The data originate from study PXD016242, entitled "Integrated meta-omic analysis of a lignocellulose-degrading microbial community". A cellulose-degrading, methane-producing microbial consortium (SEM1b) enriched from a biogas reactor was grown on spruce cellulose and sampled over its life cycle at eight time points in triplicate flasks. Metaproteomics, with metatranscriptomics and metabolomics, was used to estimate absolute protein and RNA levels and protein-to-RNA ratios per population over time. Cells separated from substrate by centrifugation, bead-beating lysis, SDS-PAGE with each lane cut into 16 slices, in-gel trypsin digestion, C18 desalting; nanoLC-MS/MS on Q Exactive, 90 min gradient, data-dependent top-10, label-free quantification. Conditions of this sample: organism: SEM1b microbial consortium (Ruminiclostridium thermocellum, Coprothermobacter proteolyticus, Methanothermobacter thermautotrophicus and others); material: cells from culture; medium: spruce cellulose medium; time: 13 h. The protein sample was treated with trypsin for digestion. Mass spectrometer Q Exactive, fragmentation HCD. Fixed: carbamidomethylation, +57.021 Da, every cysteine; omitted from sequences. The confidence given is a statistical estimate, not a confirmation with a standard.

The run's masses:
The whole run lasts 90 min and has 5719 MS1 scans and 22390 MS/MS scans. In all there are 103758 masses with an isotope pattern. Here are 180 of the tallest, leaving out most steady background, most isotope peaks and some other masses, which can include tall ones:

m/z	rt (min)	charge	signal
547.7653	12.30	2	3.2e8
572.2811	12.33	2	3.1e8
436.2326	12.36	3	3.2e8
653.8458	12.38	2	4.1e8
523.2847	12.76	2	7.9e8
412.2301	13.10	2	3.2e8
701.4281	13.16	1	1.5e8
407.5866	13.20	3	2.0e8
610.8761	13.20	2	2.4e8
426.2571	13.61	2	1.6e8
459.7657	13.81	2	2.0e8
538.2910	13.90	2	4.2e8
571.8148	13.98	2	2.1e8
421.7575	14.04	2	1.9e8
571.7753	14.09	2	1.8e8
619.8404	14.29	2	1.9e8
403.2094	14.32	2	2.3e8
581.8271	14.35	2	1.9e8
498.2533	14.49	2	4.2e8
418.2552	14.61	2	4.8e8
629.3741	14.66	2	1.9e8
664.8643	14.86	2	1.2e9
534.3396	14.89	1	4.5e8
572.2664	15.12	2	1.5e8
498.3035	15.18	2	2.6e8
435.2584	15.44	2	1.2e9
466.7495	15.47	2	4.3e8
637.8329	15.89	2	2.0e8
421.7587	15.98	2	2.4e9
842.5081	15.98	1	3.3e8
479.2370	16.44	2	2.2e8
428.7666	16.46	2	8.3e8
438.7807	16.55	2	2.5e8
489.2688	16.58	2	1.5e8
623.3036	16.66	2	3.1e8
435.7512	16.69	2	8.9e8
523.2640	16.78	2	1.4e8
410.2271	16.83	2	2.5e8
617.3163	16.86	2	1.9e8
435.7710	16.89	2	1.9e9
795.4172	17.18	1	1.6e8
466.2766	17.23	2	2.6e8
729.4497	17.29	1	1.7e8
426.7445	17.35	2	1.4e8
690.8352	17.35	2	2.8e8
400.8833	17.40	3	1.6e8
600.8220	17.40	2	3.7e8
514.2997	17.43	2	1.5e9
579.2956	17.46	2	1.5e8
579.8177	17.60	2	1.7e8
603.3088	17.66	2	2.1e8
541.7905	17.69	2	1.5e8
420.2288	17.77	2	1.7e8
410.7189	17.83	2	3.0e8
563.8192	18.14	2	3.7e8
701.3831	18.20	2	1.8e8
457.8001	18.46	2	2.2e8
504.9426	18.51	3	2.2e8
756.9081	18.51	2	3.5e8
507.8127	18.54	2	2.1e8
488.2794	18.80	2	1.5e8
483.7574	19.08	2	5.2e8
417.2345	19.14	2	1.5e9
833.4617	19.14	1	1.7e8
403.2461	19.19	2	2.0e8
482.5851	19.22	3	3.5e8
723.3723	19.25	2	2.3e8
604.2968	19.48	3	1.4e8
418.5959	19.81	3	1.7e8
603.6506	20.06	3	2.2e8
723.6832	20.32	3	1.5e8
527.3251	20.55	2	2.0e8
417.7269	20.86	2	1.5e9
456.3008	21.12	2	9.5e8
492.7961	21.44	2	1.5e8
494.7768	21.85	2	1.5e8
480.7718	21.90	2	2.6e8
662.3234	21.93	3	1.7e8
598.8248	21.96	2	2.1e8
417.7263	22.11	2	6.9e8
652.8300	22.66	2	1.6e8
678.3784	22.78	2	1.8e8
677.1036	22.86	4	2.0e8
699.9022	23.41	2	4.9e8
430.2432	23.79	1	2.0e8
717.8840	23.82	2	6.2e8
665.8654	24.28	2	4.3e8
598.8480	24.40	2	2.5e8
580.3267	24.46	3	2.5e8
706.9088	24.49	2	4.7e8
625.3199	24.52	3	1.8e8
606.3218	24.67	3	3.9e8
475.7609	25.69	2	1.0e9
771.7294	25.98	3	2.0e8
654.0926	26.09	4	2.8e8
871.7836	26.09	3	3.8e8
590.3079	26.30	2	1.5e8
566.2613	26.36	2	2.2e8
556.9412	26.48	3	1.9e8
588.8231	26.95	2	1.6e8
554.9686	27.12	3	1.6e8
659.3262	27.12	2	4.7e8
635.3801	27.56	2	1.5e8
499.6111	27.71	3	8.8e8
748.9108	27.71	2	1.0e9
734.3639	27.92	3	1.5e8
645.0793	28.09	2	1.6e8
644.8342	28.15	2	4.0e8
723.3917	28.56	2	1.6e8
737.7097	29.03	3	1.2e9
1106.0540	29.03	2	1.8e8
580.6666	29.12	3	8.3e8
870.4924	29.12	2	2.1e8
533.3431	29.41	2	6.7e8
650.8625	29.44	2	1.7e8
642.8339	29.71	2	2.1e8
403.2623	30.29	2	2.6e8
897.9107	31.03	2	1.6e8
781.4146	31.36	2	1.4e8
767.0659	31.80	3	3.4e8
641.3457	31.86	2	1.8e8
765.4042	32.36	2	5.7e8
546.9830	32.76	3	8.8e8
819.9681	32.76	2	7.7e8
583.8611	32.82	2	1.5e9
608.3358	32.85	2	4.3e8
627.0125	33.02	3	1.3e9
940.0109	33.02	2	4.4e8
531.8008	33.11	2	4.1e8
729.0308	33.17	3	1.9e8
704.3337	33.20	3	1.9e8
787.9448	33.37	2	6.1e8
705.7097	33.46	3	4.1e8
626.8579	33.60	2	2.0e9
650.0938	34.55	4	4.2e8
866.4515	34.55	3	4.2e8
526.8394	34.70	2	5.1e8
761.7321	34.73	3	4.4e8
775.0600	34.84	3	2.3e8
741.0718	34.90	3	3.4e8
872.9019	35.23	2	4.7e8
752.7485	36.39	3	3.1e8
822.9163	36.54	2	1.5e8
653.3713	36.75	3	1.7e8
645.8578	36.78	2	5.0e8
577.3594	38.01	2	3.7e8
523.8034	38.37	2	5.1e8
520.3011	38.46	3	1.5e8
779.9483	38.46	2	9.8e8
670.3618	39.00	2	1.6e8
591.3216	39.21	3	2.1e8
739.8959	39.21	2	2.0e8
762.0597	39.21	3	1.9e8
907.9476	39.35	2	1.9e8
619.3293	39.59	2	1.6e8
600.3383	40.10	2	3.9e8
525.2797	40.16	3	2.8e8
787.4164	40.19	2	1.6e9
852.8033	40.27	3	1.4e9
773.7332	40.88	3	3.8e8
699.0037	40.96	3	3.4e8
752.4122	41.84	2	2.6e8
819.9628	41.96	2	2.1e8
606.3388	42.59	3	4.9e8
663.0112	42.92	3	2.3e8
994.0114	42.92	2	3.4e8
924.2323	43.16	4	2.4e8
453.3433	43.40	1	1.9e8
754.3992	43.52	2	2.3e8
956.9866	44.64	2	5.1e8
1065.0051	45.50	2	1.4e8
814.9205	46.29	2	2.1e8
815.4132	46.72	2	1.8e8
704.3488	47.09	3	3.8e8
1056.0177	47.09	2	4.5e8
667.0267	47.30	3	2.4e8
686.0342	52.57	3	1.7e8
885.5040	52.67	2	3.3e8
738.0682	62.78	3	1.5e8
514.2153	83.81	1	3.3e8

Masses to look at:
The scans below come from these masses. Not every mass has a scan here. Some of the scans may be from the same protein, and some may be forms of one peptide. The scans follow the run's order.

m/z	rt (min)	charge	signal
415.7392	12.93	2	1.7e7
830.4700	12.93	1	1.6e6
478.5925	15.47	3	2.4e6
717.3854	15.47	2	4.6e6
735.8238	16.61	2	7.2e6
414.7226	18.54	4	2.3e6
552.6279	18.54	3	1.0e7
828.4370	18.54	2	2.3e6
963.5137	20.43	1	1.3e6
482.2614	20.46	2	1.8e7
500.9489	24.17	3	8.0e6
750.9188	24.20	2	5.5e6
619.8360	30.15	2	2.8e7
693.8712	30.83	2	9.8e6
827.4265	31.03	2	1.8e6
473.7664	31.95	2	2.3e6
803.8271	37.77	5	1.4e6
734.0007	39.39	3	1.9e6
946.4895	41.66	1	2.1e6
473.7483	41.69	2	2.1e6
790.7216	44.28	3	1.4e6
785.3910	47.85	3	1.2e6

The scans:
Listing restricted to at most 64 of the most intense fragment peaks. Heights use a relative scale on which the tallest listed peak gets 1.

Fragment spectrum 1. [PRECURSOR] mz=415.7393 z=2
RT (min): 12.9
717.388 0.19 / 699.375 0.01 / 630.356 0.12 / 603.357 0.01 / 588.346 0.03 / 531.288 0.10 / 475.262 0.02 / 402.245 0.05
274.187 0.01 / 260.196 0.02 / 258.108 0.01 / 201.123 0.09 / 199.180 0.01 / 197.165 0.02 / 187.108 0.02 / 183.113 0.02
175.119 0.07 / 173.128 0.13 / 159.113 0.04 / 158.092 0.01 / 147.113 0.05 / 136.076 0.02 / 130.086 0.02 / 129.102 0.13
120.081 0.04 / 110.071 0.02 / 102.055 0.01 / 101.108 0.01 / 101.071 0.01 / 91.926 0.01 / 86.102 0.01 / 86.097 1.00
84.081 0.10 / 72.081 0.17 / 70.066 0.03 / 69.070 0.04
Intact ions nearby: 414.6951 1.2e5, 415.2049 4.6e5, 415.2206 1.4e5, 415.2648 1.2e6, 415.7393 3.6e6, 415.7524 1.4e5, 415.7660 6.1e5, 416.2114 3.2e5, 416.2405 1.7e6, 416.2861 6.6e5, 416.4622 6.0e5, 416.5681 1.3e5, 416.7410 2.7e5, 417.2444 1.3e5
Ranked matches:
  ISVEQVR | very strong
Fragment matches: L/I immonium at 86.097 | y6+ at 717.388 | V immonium at 72.081 | a2+ at 173.128 | y5+ at 630.356 | y4+ at 531.288 | b2+ at 201.123 | y1+ at 175.119 | y3+ at 402.245 | int SV-CO at 159.113 | b2-H2O+ at 183.113 | int SV at 187.108 | Q immonium at 101.071 | y6-H2O+ at 699.375 | y2+ at 274.187 | int EQ at 258.108 | E immonium at 102.055 | y1-NH3+ at 158.092

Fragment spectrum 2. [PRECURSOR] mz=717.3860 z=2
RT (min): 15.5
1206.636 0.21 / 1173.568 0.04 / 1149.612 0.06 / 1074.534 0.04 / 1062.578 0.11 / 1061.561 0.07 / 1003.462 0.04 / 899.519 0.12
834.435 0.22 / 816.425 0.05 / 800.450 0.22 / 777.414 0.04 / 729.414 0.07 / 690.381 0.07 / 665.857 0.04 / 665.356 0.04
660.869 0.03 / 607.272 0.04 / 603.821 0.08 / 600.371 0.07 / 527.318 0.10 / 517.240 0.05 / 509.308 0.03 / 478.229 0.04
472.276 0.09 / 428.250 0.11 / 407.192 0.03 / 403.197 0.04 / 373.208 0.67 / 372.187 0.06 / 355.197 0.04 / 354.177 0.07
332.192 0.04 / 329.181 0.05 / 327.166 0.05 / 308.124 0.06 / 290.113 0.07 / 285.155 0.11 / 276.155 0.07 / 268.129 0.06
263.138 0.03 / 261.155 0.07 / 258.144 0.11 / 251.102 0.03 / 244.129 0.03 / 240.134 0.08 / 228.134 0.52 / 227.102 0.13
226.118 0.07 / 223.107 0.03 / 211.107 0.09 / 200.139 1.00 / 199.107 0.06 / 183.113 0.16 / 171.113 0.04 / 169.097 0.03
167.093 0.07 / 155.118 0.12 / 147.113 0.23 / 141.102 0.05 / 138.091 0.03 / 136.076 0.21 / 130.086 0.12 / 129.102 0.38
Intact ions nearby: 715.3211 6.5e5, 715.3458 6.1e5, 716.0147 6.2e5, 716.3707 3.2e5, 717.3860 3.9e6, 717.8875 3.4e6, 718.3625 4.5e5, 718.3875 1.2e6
Ranked matches:
  NLGSYVAEKVPEK | very strong
Fragment matches: a2+ at 200.139 | y3+ at 373.208 | b2+ at 228.134 | y1-H2O+ at 129.102 | y1+ at 147.113 | y7+ at 800.450 | y11+ at 1206.636 | Y immonium at 136.076 | int PE at 227.102 | y1-NH3+ at 130.086 | y8+ at 899.519 | int VAEK at 428.250 | b3+ at 285.155 | y9+ at 1062.578 | y2-H2O+ at 258.144 | y4+ at 472.276 | b2-NH3+ at 211.107 | y11++ at 603.821 | int GSY-H2O at 290.113 | y5+ at 600.371 | b4-H2O+ at 354.177 | b10+ at 1061.561 | y2+ at 276.155 | y6+ at 729.414 | b4+ at 372.187 | b3-NH3+ at 268.129 | y10+ at 1149.612 | int GSY at 308.124 | int PE-CO at 199.107 | b5-H2O+ at 517.240 | int AEK at 329.181 | int LG at 171.113 | y3-H2O+ at 355.197 | int GSYV at 407.192 | int SY at 251.102 | int YV at 263.138 | int SY-CO at 223.107

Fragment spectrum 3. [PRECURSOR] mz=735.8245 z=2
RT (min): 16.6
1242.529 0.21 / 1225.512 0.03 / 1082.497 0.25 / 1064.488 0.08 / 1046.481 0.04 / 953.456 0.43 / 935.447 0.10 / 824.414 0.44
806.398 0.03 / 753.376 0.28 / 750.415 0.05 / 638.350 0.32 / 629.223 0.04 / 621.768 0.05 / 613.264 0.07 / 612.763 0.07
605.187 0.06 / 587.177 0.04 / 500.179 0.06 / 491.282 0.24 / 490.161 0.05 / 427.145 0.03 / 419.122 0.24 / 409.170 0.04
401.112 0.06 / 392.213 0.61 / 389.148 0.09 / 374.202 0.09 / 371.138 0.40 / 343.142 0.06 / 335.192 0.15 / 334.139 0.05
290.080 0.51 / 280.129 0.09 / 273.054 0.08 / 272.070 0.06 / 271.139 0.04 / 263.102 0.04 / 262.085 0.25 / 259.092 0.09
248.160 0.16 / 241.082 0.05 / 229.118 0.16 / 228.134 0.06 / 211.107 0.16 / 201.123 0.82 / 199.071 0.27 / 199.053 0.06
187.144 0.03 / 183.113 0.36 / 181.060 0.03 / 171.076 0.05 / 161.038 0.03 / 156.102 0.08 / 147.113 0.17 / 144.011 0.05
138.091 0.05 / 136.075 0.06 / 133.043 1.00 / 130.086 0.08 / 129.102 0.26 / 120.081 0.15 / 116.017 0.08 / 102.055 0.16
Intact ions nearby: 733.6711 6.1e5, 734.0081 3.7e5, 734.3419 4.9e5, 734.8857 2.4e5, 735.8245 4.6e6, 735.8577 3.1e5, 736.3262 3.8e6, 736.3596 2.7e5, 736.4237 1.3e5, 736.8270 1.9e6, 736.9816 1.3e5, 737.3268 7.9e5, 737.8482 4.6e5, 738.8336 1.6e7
Ranked matches:
  EVCEEADFVGSTK | very strong
Fragment matches: C(cam) immonium at 133.043 | a2+ at 201.123 | y4+ at 392.213 | int CE at 290.080 | y8+ at 824.414 | y9+ at 953.456 | b3-H2O+ at 371.138 | y6+ at 638.350 | y7+ at 753.376 | y1-H2O+ at 129.102 | y10+ at 1082.497 | int CE-CO at 262.085 | int CEE at 419.122 | y5+ at 491.282 | y11+ at 1242.529 | y1+ at 147.113 | a1+ at 102.055 | b2+ at 229.118 | y2+ at 248.160 | b2-H2O+ at 211.107 | F immonium at 120.081 | y3+ at 335.192 | y9-H2O+ at 935.447 | int EE at 259.092 | b3+ at 389.148 | y4-H2O+ at 374.202 | y10-H2O+ at 1064.488 | y1-NH3+ at 130.086 | y11-H2O++ M+1 at 613.264 | y11-H2O++ at 612.763 | int CEE-H2O at 401.112 | b4-H2O+ at 500.179 | int CE-H2O at 272.070 | int CEEA at 490.161 | int EE-H2O at 241.082 | int ADF at 334.139 | y11++ at 621.768 | b5-H2O+ at 629.223 | int DF at 263.102 | y11-NH3+ at 1225.512 | y8-H2O+ at 806.398

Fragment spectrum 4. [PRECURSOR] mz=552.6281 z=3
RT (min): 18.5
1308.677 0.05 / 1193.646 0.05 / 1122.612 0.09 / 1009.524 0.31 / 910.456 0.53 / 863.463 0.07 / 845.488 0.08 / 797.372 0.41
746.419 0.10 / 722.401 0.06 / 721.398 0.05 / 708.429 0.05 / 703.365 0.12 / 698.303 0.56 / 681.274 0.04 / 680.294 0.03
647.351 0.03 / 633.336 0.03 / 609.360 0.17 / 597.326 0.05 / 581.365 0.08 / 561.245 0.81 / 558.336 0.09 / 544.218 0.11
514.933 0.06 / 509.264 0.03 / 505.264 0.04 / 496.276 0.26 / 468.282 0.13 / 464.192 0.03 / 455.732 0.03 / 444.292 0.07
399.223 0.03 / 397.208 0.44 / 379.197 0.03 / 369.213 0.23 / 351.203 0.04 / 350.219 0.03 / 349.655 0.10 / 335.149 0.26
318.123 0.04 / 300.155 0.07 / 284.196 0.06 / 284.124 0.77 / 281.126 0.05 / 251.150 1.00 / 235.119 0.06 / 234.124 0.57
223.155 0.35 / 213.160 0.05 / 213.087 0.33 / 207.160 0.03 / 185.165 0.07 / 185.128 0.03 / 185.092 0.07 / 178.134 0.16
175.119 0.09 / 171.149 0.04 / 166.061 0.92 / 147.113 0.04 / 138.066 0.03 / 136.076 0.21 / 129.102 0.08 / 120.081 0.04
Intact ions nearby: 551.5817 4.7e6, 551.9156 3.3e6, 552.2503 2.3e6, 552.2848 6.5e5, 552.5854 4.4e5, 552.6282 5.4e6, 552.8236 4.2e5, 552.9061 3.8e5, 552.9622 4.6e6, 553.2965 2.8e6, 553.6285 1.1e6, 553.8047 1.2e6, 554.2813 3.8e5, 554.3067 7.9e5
Ranked matches:
  IHPDALVLVHPECR | very strong
Fragment matches: b2+ at 251.150 | y4+ at 561.245 | int PDA at 284.124 | y5+ at 698.303 | y7+ at 910.456 | int PDAL at 397.208 | y6+ at 797.372 | a2+ at 223.155 | int PD at 213.087 | y8+ at 1009.524 | y2+ at 335.149 | int PDALV at 496.276 | int PDALVL at 609.360 | y12++ at 703.365 | y4-NH3+ at 544.218 | y5++ at 349.655 | b7+ at 746.419 | y1+ at 175.119 | y9+ at 1122.612 | int PD-CO at 185.092 | int DAL at 300.155 | int LV-CO at 185.165 | int HP at 235.119 | y13+++ at 514.933 | int ALV at 284.196 | y10+ at 1193.646 | int LV at 213.160 | y4++ at 281.126 | y10++ at 597.326 | y11+ at 1308.677 | y5-NH3+ at 681.274 | y8++ at 505.264 | y2-NH3+ at 318.123 | b6+ at 647.351 | y3+ at 464.192 | int AL at 185.128 | y7++ at 455.732 | int DALV at 399.223 | y5-H2O+ at 680.294 | int LVH at 350.219

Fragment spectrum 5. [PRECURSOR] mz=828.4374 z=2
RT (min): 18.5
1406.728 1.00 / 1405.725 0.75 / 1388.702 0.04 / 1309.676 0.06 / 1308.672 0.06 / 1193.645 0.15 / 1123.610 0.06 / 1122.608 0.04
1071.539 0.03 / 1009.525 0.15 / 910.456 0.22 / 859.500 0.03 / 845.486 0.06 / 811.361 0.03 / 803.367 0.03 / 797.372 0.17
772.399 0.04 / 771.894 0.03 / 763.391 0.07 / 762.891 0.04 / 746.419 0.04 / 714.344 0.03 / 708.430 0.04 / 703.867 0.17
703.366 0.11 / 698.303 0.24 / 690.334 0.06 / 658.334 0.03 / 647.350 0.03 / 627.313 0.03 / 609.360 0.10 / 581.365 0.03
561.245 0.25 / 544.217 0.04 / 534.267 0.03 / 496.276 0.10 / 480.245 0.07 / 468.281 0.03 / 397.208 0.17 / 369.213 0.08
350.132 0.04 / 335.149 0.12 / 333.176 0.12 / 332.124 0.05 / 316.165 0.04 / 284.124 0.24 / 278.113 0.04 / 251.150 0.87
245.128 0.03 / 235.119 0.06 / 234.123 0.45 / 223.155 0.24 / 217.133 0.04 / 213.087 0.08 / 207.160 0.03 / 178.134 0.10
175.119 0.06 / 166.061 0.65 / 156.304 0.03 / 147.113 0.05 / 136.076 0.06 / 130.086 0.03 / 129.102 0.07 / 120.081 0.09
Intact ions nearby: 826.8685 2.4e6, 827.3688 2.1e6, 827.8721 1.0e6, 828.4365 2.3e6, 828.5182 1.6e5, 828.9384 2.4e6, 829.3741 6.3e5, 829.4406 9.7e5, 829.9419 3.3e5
The same neutral mass as scan 4, at another charge and at about the same time. Recurring here: that scan's y5+, y6+, y7+, y8+, y9+, y10+, y11+ and y12++.
Ranked matches:
  IHPDALVLVHPECR | very strong
Fragment matches: y12+ M+1 at 1406.728 | b2+ at 251.150 | y12+ at 1405.725 | y4+ at 561.245 | y5+ at 698.303 | int PDA at 284.124 | a2+ at 223.155 | y7+ at 910.456 | int PDAL at 397.208 | y12++ M+1 at 703.867 | y6+ at 797.372 | y10+ at 1193.645 | y8+ at 1009.525 | y2+ at 335.149 | y12++ at 703.366 | int PDALV at 496.276 | int PDALVL at 609.360 | int PD at 213.087 | y13-H2O++ M+1 at 763.391 | y11+ M+1 at 1309.676 | y11+ at 1308.672 | int HP at 235.119 | y1+ at 175.119 | y9+ M+1 at 1123.610 | y9+ at 1122.608 | y13++ M+1 at 772.399 | y12-NH3+ at 1388.702 | y4-NH3+ at 544.217 | y13-H2O++ at 762.891 | b7+ at 746.419 | b6+ at 647.350 | y13++ at 771.894 | b8+ at 859.500 | b5+ at 534.267

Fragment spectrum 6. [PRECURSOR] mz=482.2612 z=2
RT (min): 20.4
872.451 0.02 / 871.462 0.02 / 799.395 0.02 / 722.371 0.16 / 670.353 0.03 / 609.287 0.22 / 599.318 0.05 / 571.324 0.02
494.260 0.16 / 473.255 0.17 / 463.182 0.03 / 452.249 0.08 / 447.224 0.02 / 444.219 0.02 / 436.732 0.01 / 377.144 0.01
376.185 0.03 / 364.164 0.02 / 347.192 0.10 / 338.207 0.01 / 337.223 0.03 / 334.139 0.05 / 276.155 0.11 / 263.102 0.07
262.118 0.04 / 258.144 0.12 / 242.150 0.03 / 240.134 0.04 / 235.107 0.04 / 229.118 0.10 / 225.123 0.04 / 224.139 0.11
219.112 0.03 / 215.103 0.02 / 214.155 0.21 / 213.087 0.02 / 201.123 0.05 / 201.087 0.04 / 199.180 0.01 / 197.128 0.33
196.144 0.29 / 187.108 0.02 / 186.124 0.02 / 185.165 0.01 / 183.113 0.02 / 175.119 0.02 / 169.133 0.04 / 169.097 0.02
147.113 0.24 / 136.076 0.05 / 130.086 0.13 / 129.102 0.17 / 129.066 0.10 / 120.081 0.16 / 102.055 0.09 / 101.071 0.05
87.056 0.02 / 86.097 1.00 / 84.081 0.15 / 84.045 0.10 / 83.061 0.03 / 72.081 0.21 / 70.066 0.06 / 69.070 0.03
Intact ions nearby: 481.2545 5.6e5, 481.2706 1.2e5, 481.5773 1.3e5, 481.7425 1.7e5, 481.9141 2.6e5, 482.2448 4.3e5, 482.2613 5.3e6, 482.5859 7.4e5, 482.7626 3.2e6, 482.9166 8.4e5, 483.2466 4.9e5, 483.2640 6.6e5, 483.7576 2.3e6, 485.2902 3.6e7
Ranked matches:
  QIIDFAEK | very strong
Fragment matches: L/I immonium at 86.097 | y1+ at 147.113 | y5+ at 609.287 | a2+ at 214.155 | precursor-H2O++ at 473.255 | y1-H2O+ at 129.102 | y6+ at 722.371 | F immonium at 120.081 | y4+ at 494.260 | K-NH3 immonium at 84.081 | y1-NH3+ at 130.086 | y2-H2O+ at 258.144 | b2-H2O+ at 224.139 | y2+ at 276.155 | int ID at 229.118 | E-H2O immonium at 84.045 | y3+ at 347.192 | E immonium at 102.055 | b4-H2O+ at 452.249 | int DF at 263.102 | int ID-CO at 201.123 | a1+ at 101.071 | b5-H2O+ at 599.318 | int DFA at 334.139 | int DF-CO at 235.107 | int AE at 201.087 | b2-NH3+ at 225.123 | b6-H2O+ at 670.353 | b2+ at 242.150 | b3-H2O+ at 337.223 | int FA at 219.112 | int IDF at 376.185 | int DFAE at 463.182 | b7-H2O+ at 799.395 | int IDFA at 447.224 | b3-NH3+ at 338.207

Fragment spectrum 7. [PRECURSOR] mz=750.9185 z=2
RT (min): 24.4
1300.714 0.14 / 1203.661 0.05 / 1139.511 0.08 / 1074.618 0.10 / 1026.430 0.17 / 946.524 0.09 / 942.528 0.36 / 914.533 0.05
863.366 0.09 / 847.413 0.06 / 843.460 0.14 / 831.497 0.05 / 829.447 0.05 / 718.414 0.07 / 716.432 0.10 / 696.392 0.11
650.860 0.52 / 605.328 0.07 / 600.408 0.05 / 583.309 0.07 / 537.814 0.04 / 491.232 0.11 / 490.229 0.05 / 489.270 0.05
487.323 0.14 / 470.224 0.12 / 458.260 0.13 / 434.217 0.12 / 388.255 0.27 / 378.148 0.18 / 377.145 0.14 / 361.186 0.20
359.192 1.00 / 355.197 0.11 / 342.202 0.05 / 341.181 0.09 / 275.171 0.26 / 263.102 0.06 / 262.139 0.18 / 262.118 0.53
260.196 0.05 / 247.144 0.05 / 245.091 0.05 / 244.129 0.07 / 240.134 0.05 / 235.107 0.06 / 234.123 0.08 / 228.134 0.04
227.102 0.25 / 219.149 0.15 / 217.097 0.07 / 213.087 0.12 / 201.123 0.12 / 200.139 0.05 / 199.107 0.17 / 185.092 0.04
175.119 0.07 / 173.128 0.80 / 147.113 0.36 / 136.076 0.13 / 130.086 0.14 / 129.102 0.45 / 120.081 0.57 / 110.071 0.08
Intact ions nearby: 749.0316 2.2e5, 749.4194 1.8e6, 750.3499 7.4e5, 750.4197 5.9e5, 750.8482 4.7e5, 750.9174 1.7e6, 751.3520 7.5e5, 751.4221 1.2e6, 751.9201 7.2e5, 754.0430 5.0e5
Ranked matches:
  SIPEKDILFVPDK | very strong
Fragment matches: y3+ at 359.192 | a2+ at 173.128 | F immonium at 120.081 | y11++ at 650.860 | y1-H2O+ at 129.102 | y1+ at 147.113 | int PE at 227.102 | y2+ at 262.139 | int PE-CO at 199.107 | int FV-CO at 219.149 | y1-NH3+ at 130.086 | y11+ at 1300.714 | y4+ at 458.260 | int PD at 213.087 | b2+ at 201.123 | int PEKD at 470.224 | int PEKDIL at 696.392 | int PEK at 355.197 | y9+ at 1074.618 | y8+ at 946.524 | y3-H2O+ at 341.181 | y6+ at 718.414 | y2-H2O+ at 244.129 | int PEKDI at 583.309 | y5+ at 605.328 | y10+ at 1203.661 | int DILF at 489.270 | y7+ at 831.497 | int FV at 247.144 | int DIL at 342.202 | y9++ at 537.814 | int PD-CO at 185.092

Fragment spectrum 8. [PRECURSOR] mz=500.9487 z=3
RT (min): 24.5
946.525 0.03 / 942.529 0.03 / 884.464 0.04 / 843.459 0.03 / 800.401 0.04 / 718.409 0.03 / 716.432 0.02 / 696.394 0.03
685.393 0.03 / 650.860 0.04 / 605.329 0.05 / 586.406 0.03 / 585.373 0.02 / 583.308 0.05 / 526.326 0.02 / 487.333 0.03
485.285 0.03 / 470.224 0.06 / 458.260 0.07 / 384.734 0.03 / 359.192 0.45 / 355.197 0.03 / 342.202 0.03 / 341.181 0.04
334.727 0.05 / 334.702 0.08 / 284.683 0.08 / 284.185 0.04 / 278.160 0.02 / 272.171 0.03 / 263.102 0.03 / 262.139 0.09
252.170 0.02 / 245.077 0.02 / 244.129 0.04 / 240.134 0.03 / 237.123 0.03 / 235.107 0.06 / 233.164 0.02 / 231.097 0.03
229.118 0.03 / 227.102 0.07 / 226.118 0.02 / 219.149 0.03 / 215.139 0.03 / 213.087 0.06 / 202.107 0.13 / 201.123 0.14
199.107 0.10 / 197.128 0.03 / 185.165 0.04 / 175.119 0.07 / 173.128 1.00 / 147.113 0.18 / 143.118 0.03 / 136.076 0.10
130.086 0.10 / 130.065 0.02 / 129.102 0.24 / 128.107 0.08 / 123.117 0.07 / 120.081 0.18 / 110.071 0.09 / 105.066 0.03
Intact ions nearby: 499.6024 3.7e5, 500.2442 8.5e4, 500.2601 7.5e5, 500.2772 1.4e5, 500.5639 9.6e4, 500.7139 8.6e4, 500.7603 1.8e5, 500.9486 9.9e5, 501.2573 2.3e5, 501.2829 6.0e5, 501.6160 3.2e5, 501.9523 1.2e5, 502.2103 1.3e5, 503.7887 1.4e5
The same neutral mass as scan 7, at another charge and at about the same time. The peaks in common include scan 7's y1+, y2+, y3+, y4+, y5+, y6+, y8+ and y11++.
Ranked matches:
  SIPEKDILFVPDK | very strong
Fragment matches: a2+ at 173.128 | y3+ at 359.192 | y1-H2O+ at 129.102 | F immonium at 120.081 | y1+ at 147.113 | b2+ at 201.123 | y1-NH3+ at 130.086 | int PE-CO at 199.107 | y2+ at 262.139 | int PE at 227.102 | y4+ at 458.260 | int PEKD at 470.224 | int PD at 213.087 | int PEKDI at 583.308 | y5+ at 605.329 | y3-H2O+ at 341.181 | y2-H2O+ at 244.129 | y11++ at 650.860 | int PEK at 355.197 | int VP at 197.128 | int DIL at 342.202 | int PEKDIL at 696.394 | y8+ at 946.525 | int DI at 229.118 | y6+ at 718.409 | b5++ at 278.160

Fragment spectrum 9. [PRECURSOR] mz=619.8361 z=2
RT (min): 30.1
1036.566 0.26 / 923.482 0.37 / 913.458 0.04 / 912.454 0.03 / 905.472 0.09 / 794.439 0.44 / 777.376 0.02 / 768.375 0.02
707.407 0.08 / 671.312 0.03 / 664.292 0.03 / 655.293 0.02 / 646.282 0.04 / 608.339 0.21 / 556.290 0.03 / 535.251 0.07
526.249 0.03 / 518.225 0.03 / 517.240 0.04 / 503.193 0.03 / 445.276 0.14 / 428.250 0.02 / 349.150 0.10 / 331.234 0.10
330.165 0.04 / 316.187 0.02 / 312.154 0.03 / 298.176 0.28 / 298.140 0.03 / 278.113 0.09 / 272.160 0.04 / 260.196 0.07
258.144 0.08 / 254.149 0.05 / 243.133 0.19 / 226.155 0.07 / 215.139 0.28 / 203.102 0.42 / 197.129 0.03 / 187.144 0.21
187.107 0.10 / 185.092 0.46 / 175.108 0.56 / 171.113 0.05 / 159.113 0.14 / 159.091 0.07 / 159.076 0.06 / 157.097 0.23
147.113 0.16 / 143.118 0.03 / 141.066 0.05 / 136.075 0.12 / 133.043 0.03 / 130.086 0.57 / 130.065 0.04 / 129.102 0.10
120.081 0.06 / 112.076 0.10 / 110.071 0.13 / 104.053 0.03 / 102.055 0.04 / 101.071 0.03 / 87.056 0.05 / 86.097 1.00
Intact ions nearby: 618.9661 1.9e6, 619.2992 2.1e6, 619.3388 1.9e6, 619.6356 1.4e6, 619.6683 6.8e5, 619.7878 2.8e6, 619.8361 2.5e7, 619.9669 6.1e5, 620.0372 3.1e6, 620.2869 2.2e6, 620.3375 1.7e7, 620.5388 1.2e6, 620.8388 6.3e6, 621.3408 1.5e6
Ranked matches:
  TTLESVYNALK | very strong
Fragment matches: L/I immonium at 86.097 | y1-NH3+ at 130.086 | a2+ at 175.108 | b2-H2O+ at 185.092 | y7+ at 794.439 | b2+ at 203.102 | y8+ at 923.482 | b3-H2O+ at 298.176 | int TL at 215.139 | y9+ at 1036.566 | int TL-CO at 187.144 | y5+ at 608.339 | int LE at 243.133 | y1+ at 147.113 | int SV-CO at 159.113 | y4+ at 445.276 | Y immonium at 136.075 | int SV at 187.107 | int YNA at 349.150 | y3+ at 331.234 | y1-H2O+ at 129.102 | y8-H2O+ at 905.472 | int YN at 278.113 | y6+ at 707.407 | y2+ at 260.196 | N immonium at 87.056 | E immonium at 102.055 | int LES at 330.165 | int TL-H2O at 197.129 | int LES-H2O at 312.154 | y4-NH3+ at 428.250 | b3+ at 316.187

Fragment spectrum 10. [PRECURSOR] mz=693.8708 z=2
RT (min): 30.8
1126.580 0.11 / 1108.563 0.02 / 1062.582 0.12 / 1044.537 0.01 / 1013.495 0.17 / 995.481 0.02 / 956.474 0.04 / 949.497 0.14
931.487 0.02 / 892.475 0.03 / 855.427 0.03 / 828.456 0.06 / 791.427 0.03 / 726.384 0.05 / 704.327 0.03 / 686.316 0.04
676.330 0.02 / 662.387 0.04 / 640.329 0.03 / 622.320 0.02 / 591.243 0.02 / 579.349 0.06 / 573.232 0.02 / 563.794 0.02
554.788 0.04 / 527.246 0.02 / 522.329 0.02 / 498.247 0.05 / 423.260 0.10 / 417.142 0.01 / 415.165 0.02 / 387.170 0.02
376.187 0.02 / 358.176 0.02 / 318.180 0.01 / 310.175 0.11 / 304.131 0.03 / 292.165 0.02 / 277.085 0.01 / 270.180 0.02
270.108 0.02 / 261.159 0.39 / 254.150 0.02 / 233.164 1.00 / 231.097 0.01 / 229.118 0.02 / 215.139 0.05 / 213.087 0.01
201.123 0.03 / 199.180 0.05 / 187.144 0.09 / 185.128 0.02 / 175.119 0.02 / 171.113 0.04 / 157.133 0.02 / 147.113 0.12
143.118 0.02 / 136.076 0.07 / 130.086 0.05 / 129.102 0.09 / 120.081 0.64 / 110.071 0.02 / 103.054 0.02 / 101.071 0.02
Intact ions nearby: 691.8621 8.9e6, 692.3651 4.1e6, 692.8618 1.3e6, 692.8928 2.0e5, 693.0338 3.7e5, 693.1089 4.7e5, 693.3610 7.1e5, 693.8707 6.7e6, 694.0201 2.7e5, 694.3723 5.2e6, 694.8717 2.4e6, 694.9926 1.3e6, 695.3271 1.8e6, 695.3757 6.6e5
Ranked matches:
  FIIGTEM(+15.99)GVLYK | very strong
Fragment matches: a2+ at 233.164 | F immonium at 120.081 | b2+ at 261.159 | y9+ at 1013.495 | y9-CH4SO+ at 949.497 | y1+ at 147.113 | y10-CH4SO+ at 1062.582 | y10+ at 1126.580 | y2+ at 310.175 | y3+ at 423.260 | y1-H2O+ at 129.102 | Y immonium at 136.076 | y5+ at 579.349 | y9-H2O++ at 498.247 | y1-NH3+ at 130.086 | y6+ at 726.384 | y10-H2O++ at 554.788 | int IG at 171.113 | y6-CH4SO+ at 662.387 | y8+ at 956.474 | y7-CH4SO+ at 791.427 | int M(+15.99)GV at 304.131 | y8-CH4SO+ at 892.475 | y7+ at 855.427 | int IG-CO at 143.118 | int GVL at 270.180 | y9-H2O+ at 995.481 | y10++ at 563.794 | y10-H2O+ at 1108.563 | y2-H2O+ at 292.165 | y4+ at 522.329 | int TE at 231.097 | int TE-H2O at 213.087 | int EM(+15.99) at 277.085

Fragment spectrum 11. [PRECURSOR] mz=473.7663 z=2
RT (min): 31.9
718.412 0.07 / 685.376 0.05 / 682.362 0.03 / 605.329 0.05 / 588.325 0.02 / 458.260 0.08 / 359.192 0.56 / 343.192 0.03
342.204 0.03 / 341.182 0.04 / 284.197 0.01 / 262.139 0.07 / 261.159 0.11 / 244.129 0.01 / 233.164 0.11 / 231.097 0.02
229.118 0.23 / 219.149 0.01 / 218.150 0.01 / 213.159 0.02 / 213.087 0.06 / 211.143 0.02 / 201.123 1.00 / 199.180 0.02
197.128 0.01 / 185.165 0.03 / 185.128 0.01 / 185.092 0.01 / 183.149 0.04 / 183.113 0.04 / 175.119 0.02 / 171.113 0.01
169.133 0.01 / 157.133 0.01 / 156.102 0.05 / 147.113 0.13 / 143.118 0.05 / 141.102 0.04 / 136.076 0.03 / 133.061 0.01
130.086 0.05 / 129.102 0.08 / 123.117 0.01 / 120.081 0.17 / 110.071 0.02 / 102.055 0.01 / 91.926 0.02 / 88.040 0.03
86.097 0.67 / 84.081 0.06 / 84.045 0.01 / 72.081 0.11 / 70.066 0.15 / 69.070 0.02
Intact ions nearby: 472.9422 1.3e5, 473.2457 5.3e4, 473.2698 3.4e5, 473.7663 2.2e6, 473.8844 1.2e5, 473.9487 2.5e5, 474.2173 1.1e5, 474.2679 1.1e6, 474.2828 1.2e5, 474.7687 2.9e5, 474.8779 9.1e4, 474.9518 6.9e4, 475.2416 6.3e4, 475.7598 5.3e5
Against scan 7, the neutral mass is about 554.30 Da lighter. Shared peaks include that scan's y1+, y2+, y3+, y4+, y5+ and y6+.
Ranked matches:
  DILFVPDK | strong
Fragment matches: a2+ at 201.123 | L/I immonium at 86.097 | y3+ at 359.192 | b2+ at 229.118 | F immonium at 120.081 | P immonium at 70.066 | y1+ at 147.113 | V immonium at 72.081 | int LF-CO at 233.164 | int LF at 261.159 | y4+ at 458.260 | y1-H2O+ at 129.102 | y2+ at 262.139 | y6+ at 718.412 | K-NH3 immonium at 84.081 | int PD at 213.087 | y5+ at 605.329 | y1-NH3+ at 130.086 | y3-H2O+ at 341.182 | a1+ at 88.040 | b3+ at 342.204 | int VP at 197.128 | int PD-CO at 185.092 | y2-H2O+ at 244.129 | int VP-CO at 169.133

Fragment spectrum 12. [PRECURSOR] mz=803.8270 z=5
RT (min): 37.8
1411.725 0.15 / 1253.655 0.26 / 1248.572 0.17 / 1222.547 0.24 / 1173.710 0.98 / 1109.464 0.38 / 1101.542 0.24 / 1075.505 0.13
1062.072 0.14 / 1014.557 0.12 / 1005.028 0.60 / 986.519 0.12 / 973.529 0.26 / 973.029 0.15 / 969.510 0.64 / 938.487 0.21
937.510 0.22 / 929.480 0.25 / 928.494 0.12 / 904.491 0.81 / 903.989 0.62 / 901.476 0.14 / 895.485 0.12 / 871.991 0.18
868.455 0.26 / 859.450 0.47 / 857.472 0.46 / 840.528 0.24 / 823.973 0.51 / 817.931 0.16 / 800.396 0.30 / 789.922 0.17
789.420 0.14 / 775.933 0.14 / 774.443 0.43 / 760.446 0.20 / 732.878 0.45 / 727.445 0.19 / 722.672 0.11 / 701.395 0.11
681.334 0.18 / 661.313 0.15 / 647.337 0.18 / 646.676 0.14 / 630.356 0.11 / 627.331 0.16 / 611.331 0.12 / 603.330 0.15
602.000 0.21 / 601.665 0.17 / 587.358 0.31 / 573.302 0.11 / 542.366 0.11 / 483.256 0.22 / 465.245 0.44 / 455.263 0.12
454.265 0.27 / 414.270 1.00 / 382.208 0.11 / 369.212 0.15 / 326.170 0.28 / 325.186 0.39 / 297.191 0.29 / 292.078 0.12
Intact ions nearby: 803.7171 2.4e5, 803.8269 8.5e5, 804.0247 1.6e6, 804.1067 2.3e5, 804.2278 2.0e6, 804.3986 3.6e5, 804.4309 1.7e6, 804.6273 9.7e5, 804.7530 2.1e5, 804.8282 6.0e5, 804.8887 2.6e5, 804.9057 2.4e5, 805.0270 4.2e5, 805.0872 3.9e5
Ranked matches: no confident match

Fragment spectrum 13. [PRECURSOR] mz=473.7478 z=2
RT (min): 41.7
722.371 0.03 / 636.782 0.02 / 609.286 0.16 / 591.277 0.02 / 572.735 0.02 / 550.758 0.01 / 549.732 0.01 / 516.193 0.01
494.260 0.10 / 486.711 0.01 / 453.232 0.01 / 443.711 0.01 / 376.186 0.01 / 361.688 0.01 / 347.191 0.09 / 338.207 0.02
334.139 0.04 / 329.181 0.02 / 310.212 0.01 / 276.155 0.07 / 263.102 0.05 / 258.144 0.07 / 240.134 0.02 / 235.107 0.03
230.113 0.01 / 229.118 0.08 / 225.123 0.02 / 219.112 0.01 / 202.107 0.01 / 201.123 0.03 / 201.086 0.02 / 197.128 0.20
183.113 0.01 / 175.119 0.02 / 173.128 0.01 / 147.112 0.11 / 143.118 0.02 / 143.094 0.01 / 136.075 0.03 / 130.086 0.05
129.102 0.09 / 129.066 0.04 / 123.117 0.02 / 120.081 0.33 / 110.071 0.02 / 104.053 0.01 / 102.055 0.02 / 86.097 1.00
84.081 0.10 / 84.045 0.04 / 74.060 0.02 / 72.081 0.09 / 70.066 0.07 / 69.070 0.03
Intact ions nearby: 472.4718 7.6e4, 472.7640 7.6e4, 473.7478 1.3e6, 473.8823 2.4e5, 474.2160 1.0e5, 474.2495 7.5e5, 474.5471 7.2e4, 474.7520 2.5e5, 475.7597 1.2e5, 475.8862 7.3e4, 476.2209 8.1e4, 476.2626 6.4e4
Against scan 6, the neutral mass is about 17.03 Da lighter. Shared peaks include that scan's y1+, y2+, y3+, y4+, y5+ and y6+. Moved by the same mass: that scan's b2+ to 225.123.
Ranked matches:
  (-17.03)-QIIDFAEK | very strong
Fragment matches: L/I immonium at 86.097 | F immonium at 120.081 | a2+ at 197.128 | y5+ at 609.286 | y1+ at 147.112 | y4+ at 494.260 | K-NH3 immonium at 84.081 | y1-H2O+ at 129.102 | y3+ at 347.191 | int ID at 229.118 | y2+ at 276.155 | y2-H2O+ at 258.144 | y1-NH3+ at 130.086 | int DF at 263.102 | int DFA at 334.139 | a1+ at 84.045 | int DF-CO at 235.107 | y6+ at 722.371 | int ID-CO at 201.123 | b2+ at 225.123 | int AE at 201.086 | b3+ at 338.207 | E immonium at 102.055 | y5-H2O+ at 591.277 | y3-H2O+ at 329.181 | int FA at 219.112 | int IDF at 376.186 | b4+ at 453.232 | a3+ at 310.212 | y6++ at 361.688

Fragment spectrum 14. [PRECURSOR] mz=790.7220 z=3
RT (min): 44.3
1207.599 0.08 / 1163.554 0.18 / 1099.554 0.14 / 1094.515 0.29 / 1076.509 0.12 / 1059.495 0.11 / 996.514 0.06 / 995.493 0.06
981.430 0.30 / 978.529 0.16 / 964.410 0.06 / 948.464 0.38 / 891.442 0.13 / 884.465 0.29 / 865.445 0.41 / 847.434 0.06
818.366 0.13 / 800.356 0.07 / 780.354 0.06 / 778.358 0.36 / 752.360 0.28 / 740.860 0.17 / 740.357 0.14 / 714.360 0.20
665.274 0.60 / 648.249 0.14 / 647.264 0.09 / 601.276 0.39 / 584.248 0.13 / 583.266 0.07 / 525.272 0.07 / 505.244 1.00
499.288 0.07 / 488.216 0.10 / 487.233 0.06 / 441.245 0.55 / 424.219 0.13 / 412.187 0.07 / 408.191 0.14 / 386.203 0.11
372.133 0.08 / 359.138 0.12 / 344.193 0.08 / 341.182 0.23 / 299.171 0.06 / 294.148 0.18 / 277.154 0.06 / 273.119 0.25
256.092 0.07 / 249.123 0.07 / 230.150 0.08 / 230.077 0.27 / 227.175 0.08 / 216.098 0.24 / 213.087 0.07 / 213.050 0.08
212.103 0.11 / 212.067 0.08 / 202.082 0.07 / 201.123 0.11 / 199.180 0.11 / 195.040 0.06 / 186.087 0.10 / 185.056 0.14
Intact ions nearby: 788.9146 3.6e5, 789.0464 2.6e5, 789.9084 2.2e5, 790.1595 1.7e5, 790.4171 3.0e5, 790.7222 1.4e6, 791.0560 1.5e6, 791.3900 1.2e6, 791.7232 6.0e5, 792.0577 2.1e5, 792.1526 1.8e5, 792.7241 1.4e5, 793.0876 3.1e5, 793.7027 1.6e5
Ranked matches:
  DNPDKTFYLLSQGLICPNM(+15.99)K | very strong
Fragment matches: y4+ at 505.244 | y5+ at 665.274 | y4-CH4SO+ at 441.245 | y5-CH4SO+ at 601.276 | y8+ at 948.464 | y6+ at 778.358 | b8+ at 981.430 | b9+ at 1094.515 | y8-CH4SO+ at 884.465 | int PDKTFY at 752.360 | b2+ at 230.077 | int SQG at 273.119 | int SQ at 216.098 | int PDK at 341.182 | y18+++ at 714.360 | y10+ at 1163.554 | y2+ at 294.148 | b13++ M+1 at 740.860 | y3+ at 408.191 | y5-NH3+ at 648.249 | y10-CH4SO+ at 1099.554 | b13++ at 740.357 | b7+ at 818.366 | y7+ at 891.442 | int PNM(+15.99) at 359.138 | int NP at 212.103 | y9-NH3+ at 1059.495 | int LL-CO at 199.180 | int LSQG at 386.203 | int LS at 201.123 | int QG at 186.087 | y4-NH3+ at 488.216 | b2-NH3+ at 213.050 | y2-CH4SO+ at 230.150 | y3-CH4SO+ at 344.193 | b10+ at 1207.599 | int CPN at 372.133 | b2-H2O+ at 212.067 | int LL at 227.175 | int TFY at 412.187 | a2+ at 202.082 | int PD at 213.087 | b7-H2O+ at 800.356 | int TFYL at 525.272 | int TF at 249.123 | int QGL at 299.171 | int YL at 277.154 | y4-H2O+ at 487.233 | b8-NH3+ at 964.410

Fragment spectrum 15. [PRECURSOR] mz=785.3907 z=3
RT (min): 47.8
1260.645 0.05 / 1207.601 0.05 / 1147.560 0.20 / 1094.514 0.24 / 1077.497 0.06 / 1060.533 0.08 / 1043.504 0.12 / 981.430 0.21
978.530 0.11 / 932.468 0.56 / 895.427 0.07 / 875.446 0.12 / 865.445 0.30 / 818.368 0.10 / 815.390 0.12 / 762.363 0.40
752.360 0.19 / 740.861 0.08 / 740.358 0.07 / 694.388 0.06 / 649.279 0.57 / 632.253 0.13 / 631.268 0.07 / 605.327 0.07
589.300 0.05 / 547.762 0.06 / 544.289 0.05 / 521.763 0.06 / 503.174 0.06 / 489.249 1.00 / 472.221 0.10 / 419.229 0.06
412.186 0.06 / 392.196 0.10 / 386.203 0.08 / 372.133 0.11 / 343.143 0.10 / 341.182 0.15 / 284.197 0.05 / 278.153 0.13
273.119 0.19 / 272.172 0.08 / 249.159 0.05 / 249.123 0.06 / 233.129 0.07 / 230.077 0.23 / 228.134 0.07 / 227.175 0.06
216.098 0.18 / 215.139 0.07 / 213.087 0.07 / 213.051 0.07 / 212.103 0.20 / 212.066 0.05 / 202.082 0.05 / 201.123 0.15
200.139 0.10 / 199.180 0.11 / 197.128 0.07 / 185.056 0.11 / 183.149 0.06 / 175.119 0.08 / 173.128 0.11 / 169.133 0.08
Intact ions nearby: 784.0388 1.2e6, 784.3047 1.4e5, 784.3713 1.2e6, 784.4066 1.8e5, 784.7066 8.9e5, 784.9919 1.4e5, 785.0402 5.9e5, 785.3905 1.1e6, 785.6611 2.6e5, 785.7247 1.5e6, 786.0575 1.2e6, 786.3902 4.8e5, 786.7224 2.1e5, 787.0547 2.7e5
Against scan 14, the neutral mass is about 15.99 Da lighter. The peaks in common include scan 14's b2+, b7+, b8+, b9+, b10+ and b13++. Moved by the same mass: scan 14's y2+ to 278.153, y3+ to 392.196, y4+ to 489.249, y5+ to 649.279, y6+ to 762.363.
Ranked matches:
  DNPDKTFYLLSQGLICPNMK | very strong
Fragment matches: y4+ at 489.249 | y5+ at 649.279 | y8+ at 932.468 | y6+ at 762.363 | b9+ at 1094.514 | b2+ at 230.077 | b8+ at 981.430 | y10+ at 1147.560 | int NP at 212.103 | int PDKTFY at 752.360 | int SQG at 273.119 | int SQ at 216.098 | int PDK at 341.182 | int LS at 201.123 | y5-NH3+ at 632.253 | y2+ at 278.153 | y9-NH3+ at 1043.504 | y7+ at 875.446 | int LL-CO at 199.180 | int CPN at 372.133 | int LS-CO at 173.128 | y4-NH3+ at 472.221 | int PNM at 343.143 | y3+ at 392.196 | b7+ at 818.368 | int LSQG at 386.203 | b13++ M+1 at 740.861 | y9+ at 1060.533 | b13++ at 740.358 | b2-NH3+ at 213.051 | int PD at 213.087 | int TFY at 412.186 | int TF at 249.123 | int LL at 227.175 | b9-NH3+ at 1077.497 | b9++ at 547.762 | int CPNM at 503.174 | int PDKTF at 589.300 | a2+ at 202.082 | int GLI at 284.197 | y11+ at 1260.645 | b2-H2O+ at 212.066 | b10+ at 1207.601

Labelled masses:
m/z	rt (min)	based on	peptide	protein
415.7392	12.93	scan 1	ISVEQVR	nadA
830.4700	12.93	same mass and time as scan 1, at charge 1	ISVEQVR	nadA
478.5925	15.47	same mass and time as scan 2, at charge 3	NLGSYVAEKVPEK	nadA
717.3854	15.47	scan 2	NLGSYVAEKVPEK	nadA
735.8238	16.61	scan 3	EVCEEADFVGSTK	nadA
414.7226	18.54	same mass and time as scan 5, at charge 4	IHPDALVLVHPECR	nadA
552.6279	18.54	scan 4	IHPDALVLVHPECR	nadA
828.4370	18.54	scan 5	IHPDALVLVHPECR	nadA
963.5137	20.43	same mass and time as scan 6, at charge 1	QIIDFAEK	nadA
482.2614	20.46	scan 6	QIIDFAEK	nadA
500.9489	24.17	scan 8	SIPEKDILFVPDK	nadA
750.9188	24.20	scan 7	SIPEKDILFVPDK	nadA
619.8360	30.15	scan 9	TTLESVYNALK	nadA
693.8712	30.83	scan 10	FIIGTEM(+15.99)GVLYK	nadA
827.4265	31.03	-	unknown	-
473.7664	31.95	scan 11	DILFVPDK	nadA
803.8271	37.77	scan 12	unknown	-
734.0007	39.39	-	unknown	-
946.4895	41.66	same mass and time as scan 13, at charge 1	(-17.03)-QIIDFAEK	nadA
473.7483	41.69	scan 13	(-17.03)-QIIDFAEK	nadA
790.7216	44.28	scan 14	DNPDKTFYLLSQGLICPNM(+15.99)K	nadA
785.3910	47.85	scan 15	DNPDKTFYLLSQGLICPNMK	nadA

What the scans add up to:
- Scans 1, 2, 3, 4, 5, 6, 7, 8, 9, 10, 11, 13, 14 and 15: 10 peptides of Quinolinate synthase (nadA, A3DHX9, Acetivibrio thermocellus). These scans cover residues 139-164, 179-185, 190-203, 205-225, 231-242, 246-265 and 267-277 of its 304 residues.